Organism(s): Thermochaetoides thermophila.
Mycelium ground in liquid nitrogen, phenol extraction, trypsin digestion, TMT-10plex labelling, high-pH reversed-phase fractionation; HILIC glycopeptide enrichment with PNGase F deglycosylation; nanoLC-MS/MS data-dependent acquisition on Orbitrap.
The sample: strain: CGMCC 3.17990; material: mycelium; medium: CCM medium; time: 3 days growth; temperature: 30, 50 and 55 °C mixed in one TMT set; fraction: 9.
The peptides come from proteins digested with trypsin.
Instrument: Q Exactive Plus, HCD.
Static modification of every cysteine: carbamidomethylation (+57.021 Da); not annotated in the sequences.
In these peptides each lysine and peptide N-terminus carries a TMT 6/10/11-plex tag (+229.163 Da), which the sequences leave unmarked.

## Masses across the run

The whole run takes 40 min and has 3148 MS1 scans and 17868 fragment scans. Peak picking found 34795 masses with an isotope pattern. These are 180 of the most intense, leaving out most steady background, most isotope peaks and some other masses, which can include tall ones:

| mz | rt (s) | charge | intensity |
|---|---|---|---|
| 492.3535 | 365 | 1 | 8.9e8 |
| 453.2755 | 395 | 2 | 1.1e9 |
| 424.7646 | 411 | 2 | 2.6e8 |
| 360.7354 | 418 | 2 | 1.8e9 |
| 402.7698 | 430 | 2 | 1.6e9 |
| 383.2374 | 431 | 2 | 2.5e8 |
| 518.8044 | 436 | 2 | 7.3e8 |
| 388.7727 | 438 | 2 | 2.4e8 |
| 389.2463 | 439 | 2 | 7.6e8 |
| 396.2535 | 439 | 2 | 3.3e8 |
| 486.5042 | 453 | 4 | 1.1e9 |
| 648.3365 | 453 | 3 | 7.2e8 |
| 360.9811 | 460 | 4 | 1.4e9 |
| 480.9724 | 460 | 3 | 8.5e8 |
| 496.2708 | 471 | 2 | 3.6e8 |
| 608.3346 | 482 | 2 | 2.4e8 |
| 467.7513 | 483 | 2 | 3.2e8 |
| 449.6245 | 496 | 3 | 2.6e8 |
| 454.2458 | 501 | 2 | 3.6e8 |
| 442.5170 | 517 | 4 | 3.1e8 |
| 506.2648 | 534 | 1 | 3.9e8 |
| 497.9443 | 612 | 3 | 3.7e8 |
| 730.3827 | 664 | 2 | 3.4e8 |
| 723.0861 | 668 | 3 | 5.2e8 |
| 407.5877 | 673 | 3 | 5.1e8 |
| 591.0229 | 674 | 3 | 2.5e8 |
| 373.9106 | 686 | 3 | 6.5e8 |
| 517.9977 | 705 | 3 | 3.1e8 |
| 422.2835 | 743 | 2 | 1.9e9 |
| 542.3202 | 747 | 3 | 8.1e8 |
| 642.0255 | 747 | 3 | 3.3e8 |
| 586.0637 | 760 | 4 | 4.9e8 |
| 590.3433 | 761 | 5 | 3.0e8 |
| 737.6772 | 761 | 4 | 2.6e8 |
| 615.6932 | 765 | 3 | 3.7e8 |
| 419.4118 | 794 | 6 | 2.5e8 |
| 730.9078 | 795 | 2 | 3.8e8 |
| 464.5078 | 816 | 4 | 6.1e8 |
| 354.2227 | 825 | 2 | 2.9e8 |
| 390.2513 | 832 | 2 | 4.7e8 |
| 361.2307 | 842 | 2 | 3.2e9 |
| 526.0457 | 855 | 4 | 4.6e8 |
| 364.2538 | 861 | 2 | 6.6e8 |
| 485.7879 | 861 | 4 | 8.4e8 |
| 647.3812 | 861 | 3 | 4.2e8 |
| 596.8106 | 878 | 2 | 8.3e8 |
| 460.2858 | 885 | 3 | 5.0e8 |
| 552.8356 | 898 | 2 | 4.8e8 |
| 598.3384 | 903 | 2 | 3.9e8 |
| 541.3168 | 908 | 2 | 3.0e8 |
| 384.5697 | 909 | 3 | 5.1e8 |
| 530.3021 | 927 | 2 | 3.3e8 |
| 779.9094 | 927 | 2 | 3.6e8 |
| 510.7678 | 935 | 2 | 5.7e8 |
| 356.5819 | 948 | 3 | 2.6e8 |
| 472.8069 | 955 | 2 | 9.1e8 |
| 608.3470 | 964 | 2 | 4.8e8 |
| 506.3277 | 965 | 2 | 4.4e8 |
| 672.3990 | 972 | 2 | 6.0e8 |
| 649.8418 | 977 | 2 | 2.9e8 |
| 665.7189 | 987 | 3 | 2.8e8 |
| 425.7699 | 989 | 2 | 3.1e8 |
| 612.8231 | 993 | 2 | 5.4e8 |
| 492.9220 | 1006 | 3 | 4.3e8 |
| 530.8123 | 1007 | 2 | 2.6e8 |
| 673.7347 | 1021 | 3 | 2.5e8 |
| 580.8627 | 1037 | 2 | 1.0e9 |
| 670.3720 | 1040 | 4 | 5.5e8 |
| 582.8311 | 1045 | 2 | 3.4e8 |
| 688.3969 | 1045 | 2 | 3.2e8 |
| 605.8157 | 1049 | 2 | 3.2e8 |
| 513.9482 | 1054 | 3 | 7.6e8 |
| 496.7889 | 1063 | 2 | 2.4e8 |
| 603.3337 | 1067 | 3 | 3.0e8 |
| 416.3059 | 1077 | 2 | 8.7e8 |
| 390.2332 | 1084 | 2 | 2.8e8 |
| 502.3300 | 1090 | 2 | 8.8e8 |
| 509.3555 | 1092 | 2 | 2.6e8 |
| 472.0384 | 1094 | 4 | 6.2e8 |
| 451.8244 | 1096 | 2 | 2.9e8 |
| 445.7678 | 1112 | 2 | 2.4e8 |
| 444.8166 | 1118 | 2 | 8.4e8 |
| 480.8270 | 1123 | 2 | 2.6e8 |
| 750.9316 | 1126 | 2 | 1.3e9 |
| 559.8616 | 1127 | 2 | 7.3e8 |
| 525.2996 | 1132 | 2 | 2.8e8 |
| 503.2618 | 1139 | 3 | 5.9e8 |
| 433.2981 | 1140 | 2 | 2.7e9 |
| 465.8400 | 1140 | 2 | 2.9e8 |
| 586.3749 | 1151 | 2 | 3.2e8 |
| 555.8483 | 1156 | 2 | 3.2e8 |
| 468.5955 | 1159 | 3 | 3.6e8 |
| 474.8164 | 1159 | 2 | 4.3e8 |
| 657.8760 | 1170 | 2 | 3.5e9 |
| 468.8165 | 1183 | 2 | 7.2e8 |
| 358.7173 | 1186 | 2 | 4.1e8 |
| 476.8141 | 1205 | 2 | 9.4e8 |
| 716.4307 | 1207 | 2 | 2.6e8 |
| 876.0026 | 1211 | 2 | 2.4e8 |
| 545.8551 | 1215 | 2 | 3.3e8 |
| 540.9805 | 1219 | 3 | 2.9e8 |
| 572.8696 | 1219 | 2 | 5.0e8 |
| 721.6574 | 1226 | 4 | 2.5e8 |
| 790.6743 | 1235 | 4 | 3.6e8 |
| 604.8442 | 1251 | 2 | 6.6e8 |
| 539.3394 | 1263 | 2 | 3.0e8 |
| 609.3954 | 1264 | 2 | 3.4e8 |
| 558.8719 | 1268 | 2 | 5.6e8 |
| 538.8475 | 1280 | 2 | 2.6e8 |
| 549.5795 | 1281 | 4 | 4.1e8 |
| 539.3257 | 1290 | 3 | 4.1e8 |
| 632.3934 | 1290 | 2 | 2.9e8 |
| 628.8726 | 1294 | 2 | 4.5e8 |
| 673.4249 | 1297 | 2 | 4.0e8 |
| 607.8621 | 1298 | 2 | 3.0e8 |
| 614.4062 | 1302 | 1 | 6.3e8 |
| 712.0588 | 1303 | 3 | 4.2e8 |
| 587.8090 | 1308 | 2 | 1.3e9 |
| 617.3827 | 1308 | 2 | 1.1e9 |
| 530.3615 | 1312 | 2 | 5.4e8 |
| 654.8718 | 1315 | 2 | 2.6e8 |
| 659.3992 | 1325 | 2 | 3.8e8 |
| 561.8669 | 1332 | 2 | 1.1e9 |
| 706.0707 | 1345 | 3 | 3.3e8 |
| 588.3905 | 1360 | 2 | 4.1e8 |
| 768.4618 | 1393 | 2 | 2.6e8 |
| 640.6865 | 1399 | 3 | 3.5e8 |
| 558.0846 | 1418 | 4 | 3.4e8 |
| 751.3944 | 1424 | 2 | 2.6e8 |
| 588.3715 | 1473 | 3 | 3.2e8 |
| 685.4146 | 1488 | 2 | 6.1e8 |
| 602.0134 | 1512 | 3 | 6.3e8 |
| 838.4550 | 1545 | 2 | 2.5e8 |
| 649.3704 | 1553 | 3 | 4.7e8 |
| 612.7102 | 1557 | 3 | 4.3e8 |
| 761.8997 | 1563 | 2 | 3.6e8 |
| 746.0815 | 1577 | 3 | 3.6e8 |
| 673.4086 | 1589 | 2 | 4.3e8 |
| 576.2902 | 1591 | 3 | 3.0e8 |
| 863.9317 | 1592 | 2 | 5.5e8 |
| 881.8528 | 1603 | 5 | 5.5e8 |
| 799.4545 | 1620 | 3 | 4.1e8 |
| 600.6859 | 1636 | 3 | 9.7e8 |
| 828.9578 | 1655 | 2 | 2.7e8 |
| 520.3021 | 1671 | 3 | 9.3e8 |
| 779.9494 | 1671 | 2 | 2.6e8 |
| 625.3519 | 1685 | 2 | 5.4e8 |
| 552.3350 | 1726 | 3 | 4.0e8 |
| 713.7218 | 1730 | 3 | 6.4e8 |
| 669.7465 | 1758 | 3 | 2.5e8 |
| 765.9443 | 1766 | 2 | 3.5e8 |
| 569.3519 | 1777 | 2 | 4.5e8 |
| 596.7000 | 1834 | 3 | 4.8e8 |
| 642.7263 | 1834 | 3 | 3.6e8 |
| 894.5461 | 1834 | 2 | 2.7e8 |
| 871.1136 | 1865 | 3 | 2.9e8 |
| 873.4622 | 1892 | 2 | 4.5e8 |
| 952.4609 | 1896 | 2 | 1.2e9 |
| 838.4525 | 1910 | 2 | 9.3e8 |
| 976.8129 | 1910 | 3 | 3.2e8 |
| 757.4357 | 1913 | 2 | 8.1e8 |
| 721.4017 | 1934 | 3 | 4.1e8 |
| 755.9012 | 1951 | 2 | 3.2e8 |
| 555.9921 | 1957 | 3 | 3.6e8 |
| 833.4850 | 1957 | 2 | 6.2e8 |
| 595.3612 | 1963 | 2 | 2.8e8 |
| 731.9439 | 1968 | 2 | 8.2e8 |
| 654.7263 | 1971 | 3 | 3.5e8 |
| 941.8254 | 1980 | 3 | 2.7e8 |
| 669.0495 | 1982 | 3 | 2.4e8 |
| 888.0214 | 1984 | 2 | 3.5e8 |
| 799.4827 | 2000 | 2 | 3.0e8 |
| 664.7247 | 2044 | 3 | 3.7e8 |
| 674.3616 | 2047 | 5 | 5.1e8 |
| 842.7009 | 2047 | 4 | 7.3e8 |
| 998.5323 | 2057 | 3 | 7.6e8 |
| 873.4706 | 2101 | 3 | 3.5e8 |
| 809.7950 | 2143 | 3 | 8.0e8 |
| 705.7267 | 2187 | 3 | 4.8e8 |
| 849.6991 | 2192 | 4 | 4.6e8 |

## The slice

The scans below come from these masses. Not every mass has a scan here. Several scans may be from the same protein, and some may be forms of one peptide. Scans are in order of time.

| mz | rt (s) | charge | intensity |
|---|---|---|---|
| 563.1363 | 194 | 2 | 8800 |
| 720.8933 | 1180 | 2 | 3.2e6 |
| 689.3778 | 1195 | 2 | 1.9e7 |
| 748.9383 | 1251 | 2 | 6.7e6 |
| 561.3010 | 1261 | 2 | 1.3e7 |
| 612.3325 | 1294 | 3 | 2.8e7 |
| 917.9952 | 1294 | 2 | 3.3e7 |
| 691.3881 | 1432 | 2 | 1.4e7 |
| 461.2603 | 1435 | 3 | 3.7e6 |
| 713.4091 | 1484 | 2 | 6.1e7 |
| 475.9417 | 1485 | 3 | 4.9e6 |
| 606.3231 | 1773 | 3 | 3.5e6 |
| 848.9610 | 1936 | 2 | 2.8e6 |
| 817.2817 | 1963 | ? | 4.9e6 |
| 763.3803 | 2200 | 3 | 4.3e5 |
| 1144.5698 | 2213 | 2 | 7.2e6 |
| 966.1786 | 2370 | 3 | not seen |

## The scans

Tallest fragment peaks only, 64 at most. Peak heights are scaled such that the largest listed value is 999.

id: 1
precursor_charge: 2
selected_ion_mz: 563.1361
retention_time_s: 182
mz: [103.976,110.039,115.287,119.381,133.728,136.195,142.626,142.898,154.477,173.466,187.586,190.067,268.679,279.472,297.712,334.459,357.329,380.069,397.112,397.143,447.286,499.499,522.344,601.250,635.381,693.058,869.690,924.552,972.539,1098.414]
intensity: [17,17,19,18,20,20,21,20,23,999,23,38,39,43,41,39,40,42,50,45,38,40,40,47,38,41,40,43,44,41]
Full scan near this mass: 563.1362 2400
Candidate: no confident match

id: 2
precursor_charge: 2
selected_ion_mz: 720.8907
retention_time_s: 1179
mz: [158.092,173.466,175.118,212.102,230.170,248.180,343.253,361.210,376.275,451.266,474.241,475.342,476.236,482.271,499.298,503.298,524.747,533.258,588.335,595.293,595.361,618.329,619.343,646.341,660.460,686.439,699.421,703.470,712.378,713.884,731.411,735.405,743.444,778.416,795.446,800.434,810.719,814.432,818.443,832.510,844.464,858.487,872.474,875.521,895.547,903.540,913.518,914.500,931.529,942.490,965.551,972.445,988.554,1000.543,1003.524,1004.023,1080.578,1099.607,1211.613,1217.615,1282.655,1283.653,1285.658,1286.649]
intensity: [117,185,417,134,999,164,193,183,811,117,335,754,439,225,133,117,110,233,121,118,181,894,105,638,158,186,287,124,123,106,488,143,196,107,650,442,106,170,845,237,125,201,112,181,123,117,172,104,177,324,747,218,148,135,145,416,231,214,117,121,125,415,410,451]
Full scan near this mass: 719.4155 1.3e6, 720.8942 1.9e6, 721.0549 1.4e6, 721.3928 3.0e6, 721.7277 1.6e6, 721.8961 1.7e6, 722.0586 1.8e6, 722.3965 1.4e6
Candidate: MDGLPAQPNLR [0.99]
Source protein: E3 ubiquitin-protein ligase RSP5 (RSP5, G0S9J5, Chaetomium thermophilum)
Fragment matches: 158.092 -> y1-17 | 175.118 -> y1 | 230.170 -> tag ion | 361.210 -> b1 | 476.236 -> b2 | 482.271 -> y4-17 | 499.298 -> y4 | 533.258 -> b3 | 646.341 -> b4 | 712.378 -> p-17(2+) | 778.416 -> y7-17 | 795.446 -> y7 | 814.432 -> b6 | 914.500 -> a7 | 942.490 -> b7 | 965.551 -> y9 | 1080.578 -> y10

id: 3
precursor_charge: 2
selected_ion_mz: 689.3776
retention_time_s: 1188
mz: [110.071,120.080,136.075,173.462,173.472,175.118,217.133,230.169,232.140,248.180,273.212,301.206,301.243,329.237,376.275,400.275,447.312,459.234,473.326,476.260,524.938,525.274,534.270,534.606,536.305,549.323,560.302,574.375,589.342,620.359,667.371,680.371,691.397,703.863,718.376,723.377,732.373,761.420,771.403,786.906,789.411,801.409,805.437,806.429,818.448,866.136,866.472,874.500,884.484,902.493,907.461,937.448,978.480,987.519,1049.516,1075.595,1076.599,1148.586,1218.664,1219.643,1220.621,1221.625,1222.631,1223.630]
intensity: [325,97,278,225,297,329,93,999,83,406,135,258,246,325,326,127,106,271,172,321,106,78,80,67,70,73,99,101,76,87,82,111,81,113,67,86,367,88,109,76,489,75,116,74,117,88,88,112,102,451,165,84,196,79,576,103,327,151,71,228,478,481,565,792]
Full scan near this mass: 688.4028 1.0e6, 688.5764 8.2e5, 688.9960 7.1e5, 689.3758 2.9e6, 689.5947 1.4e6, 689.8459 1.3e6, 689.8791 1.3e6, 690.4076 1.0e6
Candidate: VACQTIPFGR [0.99]
Source protein: GAF domain-containing protein (CTHT_0052430, G0SDN7, Chaetomium thermophilum)
Fragment matches: 120.080 -> Imm-F | 175.118 -> y1 | 230.169 -> tag ion | 232.140 -> y2 | 301.243 -> a1 | 329.237 -> b1 | 400.275 -> b2 | 459.234 -> y4-17 | 476.260 -> y4 | 560.302 -> b3 | 589.342 -> y5 | 680.371 -> p-18(2+) | 761.420 -> a5 | 771.403 -> b5-18 | 789.411 -> b5 | 818.448 -> y7 | 874.500 -> a6 | 884.484 -> b6-18 | 902.493 -> b6 | 978.480 -> y8 | 1049.516 -> y9

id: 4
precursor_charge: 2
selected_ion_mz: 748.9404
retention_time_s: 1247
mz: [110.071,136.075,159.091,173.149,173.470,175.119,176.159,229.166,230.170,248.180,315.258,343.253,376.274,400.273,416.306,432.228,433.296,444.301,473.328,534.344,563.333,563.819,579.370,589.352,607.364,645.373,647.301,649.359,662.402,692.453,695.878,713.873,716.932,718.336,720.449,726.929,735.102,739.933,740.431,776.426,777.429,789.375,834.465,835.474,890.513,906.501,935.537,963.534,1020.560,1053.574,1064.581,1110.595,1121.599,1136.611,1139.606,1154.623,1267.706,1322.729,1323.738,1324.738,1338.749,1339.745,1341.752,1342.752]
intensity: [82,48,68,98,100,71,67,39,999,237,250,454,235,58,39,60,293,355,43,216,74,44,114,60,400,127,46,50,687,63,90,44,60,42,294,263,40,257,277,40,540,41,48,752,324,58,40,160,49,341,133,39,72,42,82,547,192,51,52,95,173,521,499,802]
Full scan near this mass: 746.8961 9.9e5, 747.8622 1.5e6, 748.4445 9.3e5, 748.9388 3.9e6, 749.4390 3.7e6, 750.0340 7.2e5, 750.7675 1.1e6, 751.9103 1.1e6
Candidate: LTYIDQTGK [0.99]
Source protein: Nudix hydrolase domain-containing protein (CTHT_0021670, G0S3L3, Chaetomium thermophilum)
Fragment matches: 136.075 -> Imm-Y | 230.170 -> tag ion | 315.258 -> a1 | 343.253 -> b1 | 376.274 -> y1 | 416.306 -> a2 | 433.296 -> y2 | 444.301 -> b2 | 534.344 -> y3 | 579.370 -> a3 | 589.352 -> b3-18 | 607.364 -> b3 | 645.373 -> y4-17 | 662.402 -> y4 | 692.453 -> a4 | 720.449 -> b4 | 739.933 -> p-18(2+) | 740.431 -> p-17(2+) | 777.429 -> y5 | 835.474 -> b5 | 890.513 -> y6 | 935.537 -> a6 | 963.534 -> b6 | 1053.574 -> y7 | 1064.581 -> b7 | 1121.599 -> b8 | 1136.611 -> y8-18 | 1154.623 -> y8

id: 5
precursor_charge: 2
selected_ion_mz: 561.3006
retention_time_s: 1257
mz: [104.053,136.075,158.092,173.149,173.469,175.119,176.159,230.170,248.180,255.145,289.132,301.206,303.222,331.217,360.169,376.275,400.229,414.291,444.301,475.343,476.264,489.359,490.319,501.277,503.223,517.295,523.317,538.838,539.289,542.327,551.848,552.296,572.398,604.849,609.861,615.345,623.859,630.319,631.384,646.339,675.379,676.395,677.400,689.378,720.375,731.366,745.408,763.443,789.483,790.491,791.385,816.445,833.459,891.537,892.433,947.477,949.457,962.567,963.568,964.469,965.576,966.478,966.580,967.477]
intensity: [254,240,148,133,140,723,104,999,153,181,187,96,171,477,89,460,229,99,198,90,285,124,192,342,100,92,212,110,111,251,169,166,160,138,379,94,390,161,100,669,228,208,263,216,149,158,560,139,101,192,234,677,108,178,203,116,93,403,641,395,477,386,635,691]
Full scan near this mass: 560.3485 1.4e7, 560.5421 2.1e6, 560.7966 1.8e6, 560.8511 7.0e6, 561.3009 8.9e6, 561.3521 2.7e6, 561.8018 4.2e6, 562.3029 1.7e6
Candidate: TWEVAMR [0.99]
Source protein: Nudix hydrolase domain-containing protein (CTHT_0021670, G0S3L3, Chaetomium thermophilum)
Fragment matches: 104.053 -> Imm-M | 158.092 -> y1-17 | 175.119 -> y1 | 230.170 -> tag ion | 289.132 -> y2-17 | 303.222 -> a1 | 331.217 -> b1 | 360.169 -> y3-17 | 476.264 -> y4 | 517.295 -> b2 | 552.296 -> p-18(2+) | 646.339 -> b3 | 745.408 -> b4 | 791.385 -> y6 | 816.445 -> b5 | 947.477 -> b6

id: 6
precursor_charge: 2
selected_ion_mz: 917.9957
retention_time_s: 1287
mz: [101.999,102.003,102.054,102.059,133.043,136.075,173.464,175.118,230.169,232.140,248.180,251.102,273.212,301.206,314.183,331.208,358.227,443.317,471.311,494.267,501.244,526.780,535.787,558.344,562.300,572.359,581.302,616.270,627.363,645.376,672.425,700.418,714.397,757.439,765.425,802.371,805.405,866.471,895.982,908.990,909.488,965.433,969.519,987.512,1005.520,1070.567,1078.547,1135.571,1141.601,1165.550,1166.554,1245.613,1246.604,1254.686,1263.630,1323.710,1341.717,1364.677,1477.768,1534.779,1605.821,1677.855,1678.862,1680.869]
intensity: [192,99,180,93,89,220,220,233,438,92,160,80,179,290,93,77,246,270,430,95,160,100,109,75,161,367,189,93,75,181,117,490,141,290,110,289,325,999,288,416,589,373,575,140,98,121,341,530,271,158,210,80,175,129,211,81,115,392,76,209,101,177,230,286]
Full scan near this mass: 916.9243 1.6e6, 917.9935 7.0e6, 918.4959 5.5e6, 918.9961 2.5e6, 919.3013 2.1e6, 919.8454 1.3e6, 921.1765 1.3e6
Candidate: AGLTQGPDTAISYVGR [0.99]
Source protein: Translocase of outer membrane 40 kDa subunit (CTHT_0028620, G0S7S2, Chaetomium thermophilum)
Fragment matches: 136.075 -> Imm-Y | 175.118 -> y1 | 230.169 -> tag ion | 232.140 -> y2 | 251.102 -> int. SY | 273.212 -> a1 | 301.206 -> b1 | 314.183 -> y3-17 | 331.208 -> y3 | 358.227 -> b2 | 443.317 -> a3 | 471.311 -> b3 | 494.267 -> y4 | 572.359 -> b4 | 581.302 -> y5 | 672.425 -> a5 | 700.418 -> b5 | 757.439 -> b6 | 765.425 -> y7 | 866.471 -> y8 | 908.990 -> p-18(2+) | 909.488 -> p-17(2+) | 969.519 -> b8 | 1070.567 -> b9 | 1078.547 -> y10 | 1135.571 -> y11 | 1141.601 -> b10 | 1245.613 -> y12-18 | 1246.604 -> y12-17 | 1254.686 -> b11 | 1263.630 -> y12 | 1323.710 -> b12-18 | 1341.717 -> b12 | 1364.677 -> y13 | 1477.768 -> y14 | 1534.779 -> y15

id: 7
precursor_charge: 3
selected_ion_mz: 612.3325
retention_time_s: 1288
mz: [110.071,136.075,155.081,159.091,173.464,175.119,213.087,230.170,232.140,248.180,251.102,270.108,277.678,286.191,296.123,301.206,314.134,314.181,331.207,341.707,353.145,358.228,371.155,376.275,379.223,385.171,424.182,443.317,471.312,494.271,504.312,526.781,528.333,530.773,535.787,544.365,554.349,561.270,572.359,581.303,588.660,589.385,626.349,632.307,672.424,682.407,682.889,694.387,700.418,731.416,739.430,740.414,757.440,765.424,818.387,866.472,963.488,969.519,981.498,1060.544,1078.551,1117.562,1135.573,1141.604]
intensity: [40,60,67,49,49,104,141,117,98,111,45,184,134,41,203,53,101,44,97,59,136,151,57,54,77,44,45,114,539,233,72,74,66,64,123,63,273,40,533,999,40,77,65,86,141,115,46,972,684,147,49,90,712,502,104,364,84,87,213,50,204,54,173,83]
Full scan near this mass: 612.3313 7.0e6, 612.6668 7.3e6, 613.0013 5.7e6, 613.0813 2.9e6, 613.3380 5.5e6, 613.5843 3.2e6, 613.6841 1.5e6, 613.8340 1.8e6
The same neutral mass as scan 6, in a different charge state and at about the same time. Recurring here: scan 6's y2, y3, y4, y5, y7, y8, y10 and y11.
Candidate: AGLTQGPDTAISYVGR [0.99]
Source protein: Translocase of outer membrane 40 kDa subunit (CTHT_0028620, G0S7S2, Chaetomium thermophilum)
Fragment matches: 136.075 -> Imm-Y | 155.081 -> int. GP | 175.119 -> y1 | 213.087 -> int. PD | 230.170 -> tag ion | 232.140 -> y2 | 251.102 -> int. SY | 270.108 -> int. GPD | 296.123 -> int. PDT-18 | 301.206 -> b1 | 314.134 -> int. PDT | 314.181 -> y3-17 | 331.207 -> y3 | 358.228 -> b2 | 371.155 -> int. GPDT | 385.171 -> int. PDTA | 443.317 -> a3 | 471.312 -> b3 | 494.271 -> y4 | 530.773 -> y10-18(2+) | 544.365 -> a4 | 554.349 -> b4-18 | 572.359 -> b4 | 581.303 -> y5 | 672.424 -> a5 | 682.407 -> b5-18 | 694.387 -> y6 | 700.418 -> b5 | 739.430 -> b6-18 | 740.414 -> b6-17 | 757.440 -> b6 | 765.424 -> y7 | 866.472 -> y8 | 963.488 -> y9-18 | 969.519 -> b8 | 981.498 -> y9 | 1060.544 -> y10-18 | 1078.551 -> y10 | 1117.562 -> y11-18 | 1135.573 -> y11 | 1141.604 -> b10

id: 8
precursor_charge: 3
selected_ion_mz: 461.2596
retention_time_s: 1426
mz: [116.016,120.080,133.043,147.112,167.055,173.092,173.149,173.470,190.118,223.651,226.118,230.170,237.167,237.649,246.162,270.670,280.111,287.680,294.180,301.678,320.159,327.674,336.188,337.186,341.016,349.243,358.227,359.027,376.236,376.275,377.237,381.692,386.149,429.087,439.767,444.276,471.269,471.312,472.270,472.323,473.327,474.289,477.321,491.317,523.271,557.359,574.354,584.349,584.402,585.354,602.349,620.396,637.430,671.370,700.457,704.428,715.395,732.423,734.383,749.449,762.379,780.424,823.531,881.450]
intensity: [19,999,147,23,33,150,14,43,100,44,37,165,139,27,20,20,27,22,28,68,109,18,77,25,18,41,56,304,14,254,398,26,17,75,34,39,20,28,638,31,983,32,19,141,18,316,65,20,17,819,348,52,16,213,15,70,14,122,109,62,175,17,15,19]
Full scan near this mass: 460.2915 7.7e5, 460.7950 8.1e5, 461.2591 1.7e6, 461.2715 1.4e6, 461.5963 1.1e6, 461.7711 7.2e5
Candidate: FPQCFPK [0.99]
Source protein: Translation machinery-associated protein 20 (CTHT_0031220, G0S4J5, Chaetomium thermophilum)
Fragment matches: 120.080 -> Imm-F | 133.043 -> Imm-C(cam) | 226.118 -> int. PQ | 230.170 -> tag ion | 237.167 -> y2(2+) | 349.243 -> a1 | 376.275 -> y1 | 377.237 -> b1 | 386.149 -> int. PQC | 473.327 -> y2 | 474.289 -> b2 | 574.354 -> a3 | 602.349 -> b3 | 620.396 -> y3 | 734.383 -> a4 | 762.379 -> b4 | 780.424 -> y4

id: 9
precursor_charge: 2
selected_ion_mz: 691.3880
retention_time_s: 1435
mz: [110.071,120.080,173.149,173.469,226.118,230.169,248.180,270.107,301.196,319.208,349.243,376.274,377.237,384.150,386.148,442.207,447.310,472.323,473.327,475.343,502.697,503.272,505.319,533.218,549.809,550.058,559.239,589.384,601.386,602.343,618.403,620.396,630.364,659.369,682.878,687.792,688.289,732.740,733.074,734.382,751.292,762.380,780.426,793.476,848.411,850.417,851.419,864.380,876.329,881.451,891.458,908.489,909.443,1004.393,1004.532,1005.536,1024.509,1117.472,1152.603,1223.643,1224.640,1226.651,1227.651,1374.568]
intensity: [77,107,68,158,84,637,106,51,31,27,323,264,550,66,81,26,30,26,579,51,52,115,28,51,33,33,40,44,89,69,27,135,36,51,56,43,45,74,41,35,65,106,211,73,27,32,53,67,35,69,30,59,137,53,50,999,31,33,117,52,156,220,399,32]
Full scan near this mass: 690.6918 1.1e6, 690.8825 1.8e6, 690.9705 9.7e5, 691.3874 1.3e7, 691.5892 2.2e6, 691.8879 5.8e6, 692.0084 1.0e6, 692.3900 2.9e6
The same neutral mass as scan 8, at another charge and at about the same time. The peaks in common include that scan's b1, b3, b4, y1, y2, y3 and y4.
Candidate: FPQCFPK [0.99]
Source protein: Translation machinery-associated protein 20 (CTHT_0031220, G0S4J5, Chaetomium thermophilum)
Fragment matches: 120.080 -> Imm-F | 226.118 -> int. PQ | 230.169 -> tag ion | 349.243 -> a1 | 376.274 -> y1 | 377.237 -> b1 | 386.148 -> int. PQC | 473.327 -> y2 | 503.272 -> y6(2+) | 533.218 -> int. PQCF | 602.343 -> b3 | 620.396 -> y3 | 682.878 -> p-17(2+) | 734.382 -> a4 | 762.380 -> b4 | 780.426 -> y4 | 881.451 -> a5 | 891.458 -> y5-17 | 908.489 -> y5 | 909.443 -> b5 | 1005.536 -> y6

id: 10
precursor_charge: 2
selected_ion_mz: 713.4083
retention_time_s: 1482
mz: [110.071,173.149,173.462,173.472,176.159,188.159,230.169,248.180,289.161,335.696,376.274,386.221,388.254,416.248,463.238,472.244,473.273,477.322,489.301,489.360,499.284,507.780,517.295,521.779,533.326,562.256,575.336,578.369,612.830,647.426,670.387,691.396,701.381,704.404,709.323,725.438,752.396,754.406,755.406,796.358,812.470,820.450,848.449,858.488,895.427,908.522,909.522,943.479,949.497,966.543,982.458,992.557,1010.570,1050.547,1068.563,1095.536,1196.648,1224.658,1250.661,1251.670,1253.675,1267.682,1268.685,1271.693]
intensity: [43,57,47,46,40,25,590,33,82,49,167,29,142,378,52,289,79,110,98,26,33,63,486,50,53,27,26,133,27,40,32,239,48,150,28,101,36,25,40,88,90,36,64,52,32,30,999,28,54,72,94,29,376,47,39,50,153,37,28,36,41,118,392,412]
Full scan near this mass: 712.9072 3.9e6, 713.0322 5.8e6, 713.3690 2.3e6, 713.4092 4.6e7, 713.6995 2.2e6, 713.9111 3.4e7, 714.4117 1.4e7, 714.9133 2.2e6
Candidate: WTPSFTTK [0.99]
Source protein: Translocase of outer membrane 40 kDa subunit (CTHT_0028620, G0S7S2, Chaetomium thermophilum)
Fragment matches: 230.169 -> tag ion | 376.274 -> y1 | 388.254 -> a1 | 416.248 -> b1 | 477.322 -> y2 | 489.301 -> a2 | 499.284 -> b2-18 | 517.295 -> b2 | 578.369 -> y3 | 701.381 -> b4 | 704.404 -> p-18(2+) | 725.438 -> y4 | 812.470 -> y5 | 820.450 -> a5 | 848.449 -> b5 | 909.522 -> y6 | 949.497 -> b6 | 992.557 -> y7-18 | 1010.570 -> y7 | 1050.547 -> b7
Likely interfering peptide: FVGHTGDVLSVSFSADNR, charge 3, m/z 713.03; its peaks: 289.161 -> y2 | 533.326 -> b3 | 562.256 -> y5 | 670.387 -> b4 | 709.323 -> y6 | 796.358 -> y7 | 895.427 -> y8 | 943.479 -> b7 | 982.458 -> y9 | 1095.536 -> y10

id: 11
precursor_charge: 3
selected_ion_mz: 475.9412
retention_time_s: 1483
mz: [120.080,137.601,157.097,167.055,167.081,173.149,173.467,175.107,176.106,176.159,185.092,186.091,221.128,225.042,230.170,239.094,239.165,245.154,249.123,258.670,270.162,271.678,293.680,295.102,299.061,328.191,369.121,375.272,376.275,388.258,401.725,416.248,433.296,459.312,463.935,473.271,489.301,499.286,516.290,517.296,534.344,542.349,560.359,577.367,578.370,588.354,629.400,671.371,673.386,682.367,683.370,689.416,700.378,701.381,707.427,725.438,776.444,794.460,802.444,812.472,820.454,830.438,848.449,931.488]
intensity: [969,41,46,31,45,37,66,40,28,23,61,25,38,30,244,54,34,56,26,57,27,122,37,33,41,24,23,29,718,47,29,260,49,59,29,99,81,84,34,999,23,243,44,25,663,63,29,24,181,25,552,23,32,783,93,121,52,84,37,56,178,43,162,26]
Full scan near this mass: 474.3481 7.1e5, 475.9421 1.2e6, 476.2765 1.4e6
The same neutral mass as scan 10, at another charge and at about the same time. Recurring here: that scan's b1, b2, b4, b5, y1, y3, y4 and y5.
Candidate: WTPSFTTK [0.99]
Source protein: Translocase of outer membrane 40 kDa subunit (CTHT_0028620, G0S7S2, Chaetomium thermophilum)
Fragment matches: 120.080 -> Imm-F | 157.097 -> int. PS-28 | 167.081 -> int. PS-18 | 185.092 -> int. PS | 221.128 -> int. FT-28 | 230.170 -> tag ion | 239.165 -> y2(2+) | 249.123 -> int. FT | 376.275 -> y1 | 388.258 -> a1 | 416.248 -> b1 | 459.312 -> y2-18 | 489.301 -> a2 | 499.286 -> b2-18 | 517.296 -> b2 | 560.359 -> y3-18 | 578.370 -> y3 | 673.386 -> a4 | 683.370 -> b4-18 | 701.381 -> b4 | 707.427 -> y4-18 | 725.438 -> y4 | 794.460 -> y5-18 | 812.472 -> y5 | 820.454 -> a5 | 830.438 -> b5-18 | 848.449 -> b5 | 931.488 -> b6-18

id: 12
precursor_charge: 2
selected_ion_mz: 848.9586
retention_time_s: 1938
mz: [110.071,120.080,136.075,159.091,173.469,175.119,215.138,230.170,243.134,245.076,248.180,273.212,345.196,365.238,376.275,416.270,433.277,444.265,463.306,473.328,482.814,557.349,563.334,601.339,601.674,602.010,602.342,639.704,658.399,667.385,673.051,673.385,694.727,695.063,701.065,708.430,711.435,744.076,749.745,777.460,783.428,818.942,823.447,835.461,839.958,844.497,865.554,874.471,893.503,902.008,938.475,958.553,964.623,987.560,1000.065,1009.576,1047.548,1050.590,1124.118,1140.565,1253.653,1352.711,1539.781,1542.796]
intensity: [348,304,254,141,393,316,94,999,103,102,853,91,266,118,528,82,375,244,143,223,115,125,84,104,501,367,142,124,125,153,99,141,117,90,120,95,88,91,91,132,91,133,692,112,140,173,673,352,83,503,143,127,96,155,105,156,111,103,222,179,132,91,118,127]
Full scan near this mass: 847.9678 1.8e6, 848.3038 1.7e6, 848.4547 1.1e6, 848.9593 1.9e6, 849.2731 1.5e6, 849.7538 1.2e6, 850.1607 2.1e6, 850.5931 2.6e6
Candidate: DVLTTN(+0.98)LMFSGLR [0.99]
Source protein: Translocase of outer membrane 40 kDa subunit (CTHT_0028620, G0S7S2, Chaetomium thermophilum)
Fragment matches: 120.080 -> Imm-F | 175.119 -> y1 | 230.170 -> tag ion | 345.196 -> b1 | 416.270 -> a2 | 444.265 -> b2 | 557.349 -> b3 | 658.399 -> b4 | 823.447 -> y7 | 839.958 -> p-18(2+) | 874.471 -> b6 | 938.475 -> y8 | 987.560 -> b7 | 1140.565 -> y10 | 1253.653 -> y11

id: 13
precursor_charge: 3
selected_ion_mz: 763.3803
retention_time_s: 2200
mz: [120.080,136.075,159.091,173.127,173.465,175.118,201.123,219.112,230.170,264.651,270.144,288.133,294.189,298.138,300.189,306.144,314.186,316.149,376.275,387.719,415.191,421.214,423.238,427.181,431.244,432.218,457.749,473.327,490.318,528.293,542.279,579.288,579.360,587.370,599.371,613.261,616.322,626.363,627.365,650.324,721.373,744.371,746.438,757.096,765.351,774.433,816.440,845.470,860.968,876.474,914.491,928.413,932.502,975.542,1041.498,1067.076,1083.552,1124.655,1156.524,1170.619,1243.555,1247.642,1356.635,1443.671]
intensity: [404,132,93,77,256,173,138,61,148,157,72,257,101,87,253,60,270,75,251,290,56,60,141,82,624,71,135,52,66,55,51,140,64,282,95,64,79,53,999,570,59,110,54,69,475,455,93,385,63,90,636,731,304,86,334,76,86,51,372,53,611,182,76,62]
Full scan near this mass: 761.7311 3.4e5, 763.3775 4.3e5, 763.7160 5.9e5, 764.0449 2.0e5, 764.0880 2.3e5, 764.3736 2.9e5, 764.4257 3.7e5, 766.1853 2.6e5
Candidate: SNPVFASLSDLYDAFQER [0.99]
Source protein: Translocase of outer membrane 40 kDa subunit (CTHT_0028620, G0S7S2, Chaetomium thermophilum)
Fragment matches: 120.080 -> Imm-F | 136.075 -> Imm-Y | 173.127 -> int. SL-28 | 175.118 -> y1 | 201.123 -> int. SL | 219.112 -> int. FA | 230.170 -> tag ion | 288.133 -> int. FAS-18 | 298.138 -> int. LSD-18 | 306.144 -> int. FAS | 316.149 -> int. LSD | 415.191 -> y3-17 | 431.244 -> b2 | 432.218 -> y3 | 528.293 -> b3 | 579.288 -> y4 | 599.371 -> a4 | 627.365 -> b4 | 650.324 -> y5 | 746.438 -> a5 | 765.351 -> y6 | 774.433 -> b5 | 845.470 -> b6 | 914.491 -> b7-18 | 928.413 -> y7 | 932.502 -> b7 | 1041.498 -> y8 | 1156.524 -> y9 | 1243.555 -> y10 | 1247.642 -> b10 | 1356.635 -> y11 | 1443.671 -> y12

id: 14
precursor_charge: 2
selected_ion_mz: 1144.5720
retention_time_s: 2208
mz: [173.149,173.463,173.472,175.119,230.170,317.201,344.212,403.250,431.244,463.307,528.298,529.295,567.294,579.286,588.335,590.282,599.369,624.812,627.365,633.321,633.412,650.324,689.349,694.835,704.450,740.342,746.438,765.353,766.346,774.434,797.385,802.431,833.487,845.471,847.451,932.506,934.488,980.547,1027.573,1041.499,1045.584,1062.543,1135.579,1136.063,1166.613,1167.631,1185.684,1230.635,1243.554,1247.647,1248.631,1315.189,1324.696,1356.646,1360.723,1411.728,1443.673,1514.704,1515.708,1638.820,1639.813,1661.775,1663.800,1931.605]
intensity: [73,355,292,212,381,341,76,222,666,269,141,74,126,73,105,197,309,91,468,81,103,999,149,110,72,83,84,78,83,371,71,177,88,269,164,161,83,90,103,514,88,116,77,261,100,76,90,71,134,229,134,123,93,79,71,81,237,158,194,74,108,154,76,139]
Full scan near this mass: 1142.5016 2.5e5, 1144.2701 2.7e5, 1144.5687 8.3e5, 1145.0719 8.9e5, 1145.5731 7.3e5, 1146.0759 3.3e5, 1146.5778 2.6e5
Same neutral mass as scan 13, in a different charge state and at about the same time. Shared peaks include that scan's y1, y4, y5, y6, y8, y10, y11 and y12.
Candidate: SNPVFASLSDLYDAFQER [0.99]
Source protein: Translocase of outer membrane 40 kDa subunit (CTHT_0028620, G0S7S2, Chaetomium thermophilum)
Fragment matches: 175.119 -> y1 | 230.170 -> tag ion | 317.201 -> b1 | 403.250 -> a2 | 431.244 -> b2 | 528.298 -> b3 | 579.286 -> y4 | 599.369 -> a4 | 627.365 -> b4 | 650.324 -> y5 | 746.438 -> a5 | 765.353 -> y6 | 774.434 -> b5 | 845.471 -> b6 | 932.506 -> b7 | 1027.573 -> b8-18 | 1041.499 -> y8 | 1045.584 -> b8 | 1135.579 -> p-18(2+) | 1136.063 -> p-17(2+) | 1243.554 -> y10 | 1247.647 -> b10 | 1356.646 -> y11 | 1360.723 -> b11 | 1443.673 -> y12 | 1514.704 -> y13 | 1515.708 -> y13 iso1 | 1638.820 -> b13 | 1639.813 -> b13 iso1 | 1661.775 -> y14

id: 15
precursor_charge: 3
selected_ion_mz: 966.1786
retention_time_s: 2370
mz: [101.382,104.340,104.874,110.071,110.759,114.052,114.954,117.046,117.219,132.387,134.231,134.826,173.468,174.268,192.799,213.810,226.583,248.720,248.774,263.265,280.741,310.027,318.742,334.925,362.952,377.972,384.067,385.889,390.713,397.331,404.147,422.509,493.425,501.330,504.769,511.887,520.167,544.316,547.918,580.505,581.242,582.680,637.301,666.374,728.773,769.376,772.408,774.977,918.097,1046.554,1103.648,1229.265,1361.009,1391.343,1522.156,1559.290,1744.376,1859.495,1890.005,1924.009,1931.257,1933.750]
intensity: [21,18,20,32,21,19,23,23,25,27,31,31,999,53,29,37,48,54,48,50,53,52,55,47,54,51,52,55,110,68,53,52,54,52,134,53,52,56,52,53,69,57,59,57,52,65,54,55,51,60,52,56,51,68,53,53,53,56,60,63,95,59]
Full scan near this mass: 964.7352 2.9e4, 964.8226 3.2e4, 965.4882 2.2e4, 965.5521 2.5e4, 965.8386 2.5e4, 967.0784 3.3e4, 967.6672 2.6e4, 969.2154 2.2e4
Candidate: unassigned

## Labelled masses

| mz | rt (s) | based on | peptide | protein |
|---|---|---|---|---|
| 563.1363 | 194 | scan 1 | no label | - |
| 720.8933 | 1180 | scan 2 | MDGLPAQPNLR | RSP5 |
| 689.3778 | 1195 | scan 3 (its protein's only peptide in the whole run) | VACQTIPFGR | GAF domain-containing protein (G0SDN7) (rests on one peptide) |
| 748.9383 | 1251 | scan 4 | LTYIDQTGK | Nudix hydrolase domain-containing protein (G0S3L3) |
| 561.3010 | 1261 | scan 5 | TWEVAMR | Nudix hydrolase domain-containing protein (G0S3L3) |
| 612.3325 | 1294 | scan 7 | AGLTQGPDTAISYVGR | Translocase of outer membrane 40 kDa subunit (G0S7S2) |
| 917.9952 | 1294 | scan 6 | AGLTQGPDTAISYVGR | Translocase of outer membrane 40 kDa subunit (G0S7S2) |
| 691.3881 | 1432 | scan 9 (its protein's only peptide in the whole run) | FPQCFPK | Translation machinery-associated protein 20 (G0S4J5) (rests on one peptide) |
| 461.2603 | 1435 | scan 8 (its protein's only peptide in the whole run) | FPQCFPK | Translation machinery-associated protein 20 (G0S4J5) (rests on one peptide) |
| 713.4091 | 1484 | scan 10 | WTPSFTTK | Translocase of outer membrane 40 kDa subunit (G0S7S2) |
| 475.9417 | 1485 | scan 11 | WTPSFTTK | Translocase of outer membrane 40 kDa subunit (G0S7S2) |
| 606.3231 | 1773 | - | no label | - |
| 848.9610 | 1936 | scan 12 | DVLTTN(+0.98)LMFSGLR | Translocase of outer membrane 40 kDa subunit (G0S7S2) |
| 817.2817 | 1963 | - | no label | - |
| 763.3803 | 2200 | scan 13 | SNPVFASLSDLYDAFQER | Translocase of outer membrane 40 kDa subunit (G0S7S2) |
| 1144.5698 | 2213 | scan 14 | SNPVFASLSDLYDAFQER | Translocase of outer membrane 40 kDa subunit (G0S7S2) |
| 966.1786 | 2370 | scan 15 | no label | - |

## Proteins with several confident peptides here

- Scans 4 and 5: 2 peptides of Nudix hydrolase domain-containing protein (CTHT_0021670, G0S3L3, Chaetomium thermophilum). These scans cover residues 29-37 and 40-46 of its 211 residues.
- Scans 6, 7, 10, 11, 12, 13 and 14: 4 peptides of Translocase of outer membrane 40 kDa subunit (CTHT_0028620, G0S7S2, Chaetomium thermophilum). These scans cover residues 14-31, 53-65, 124-131 and 200-215 of its 347 residues.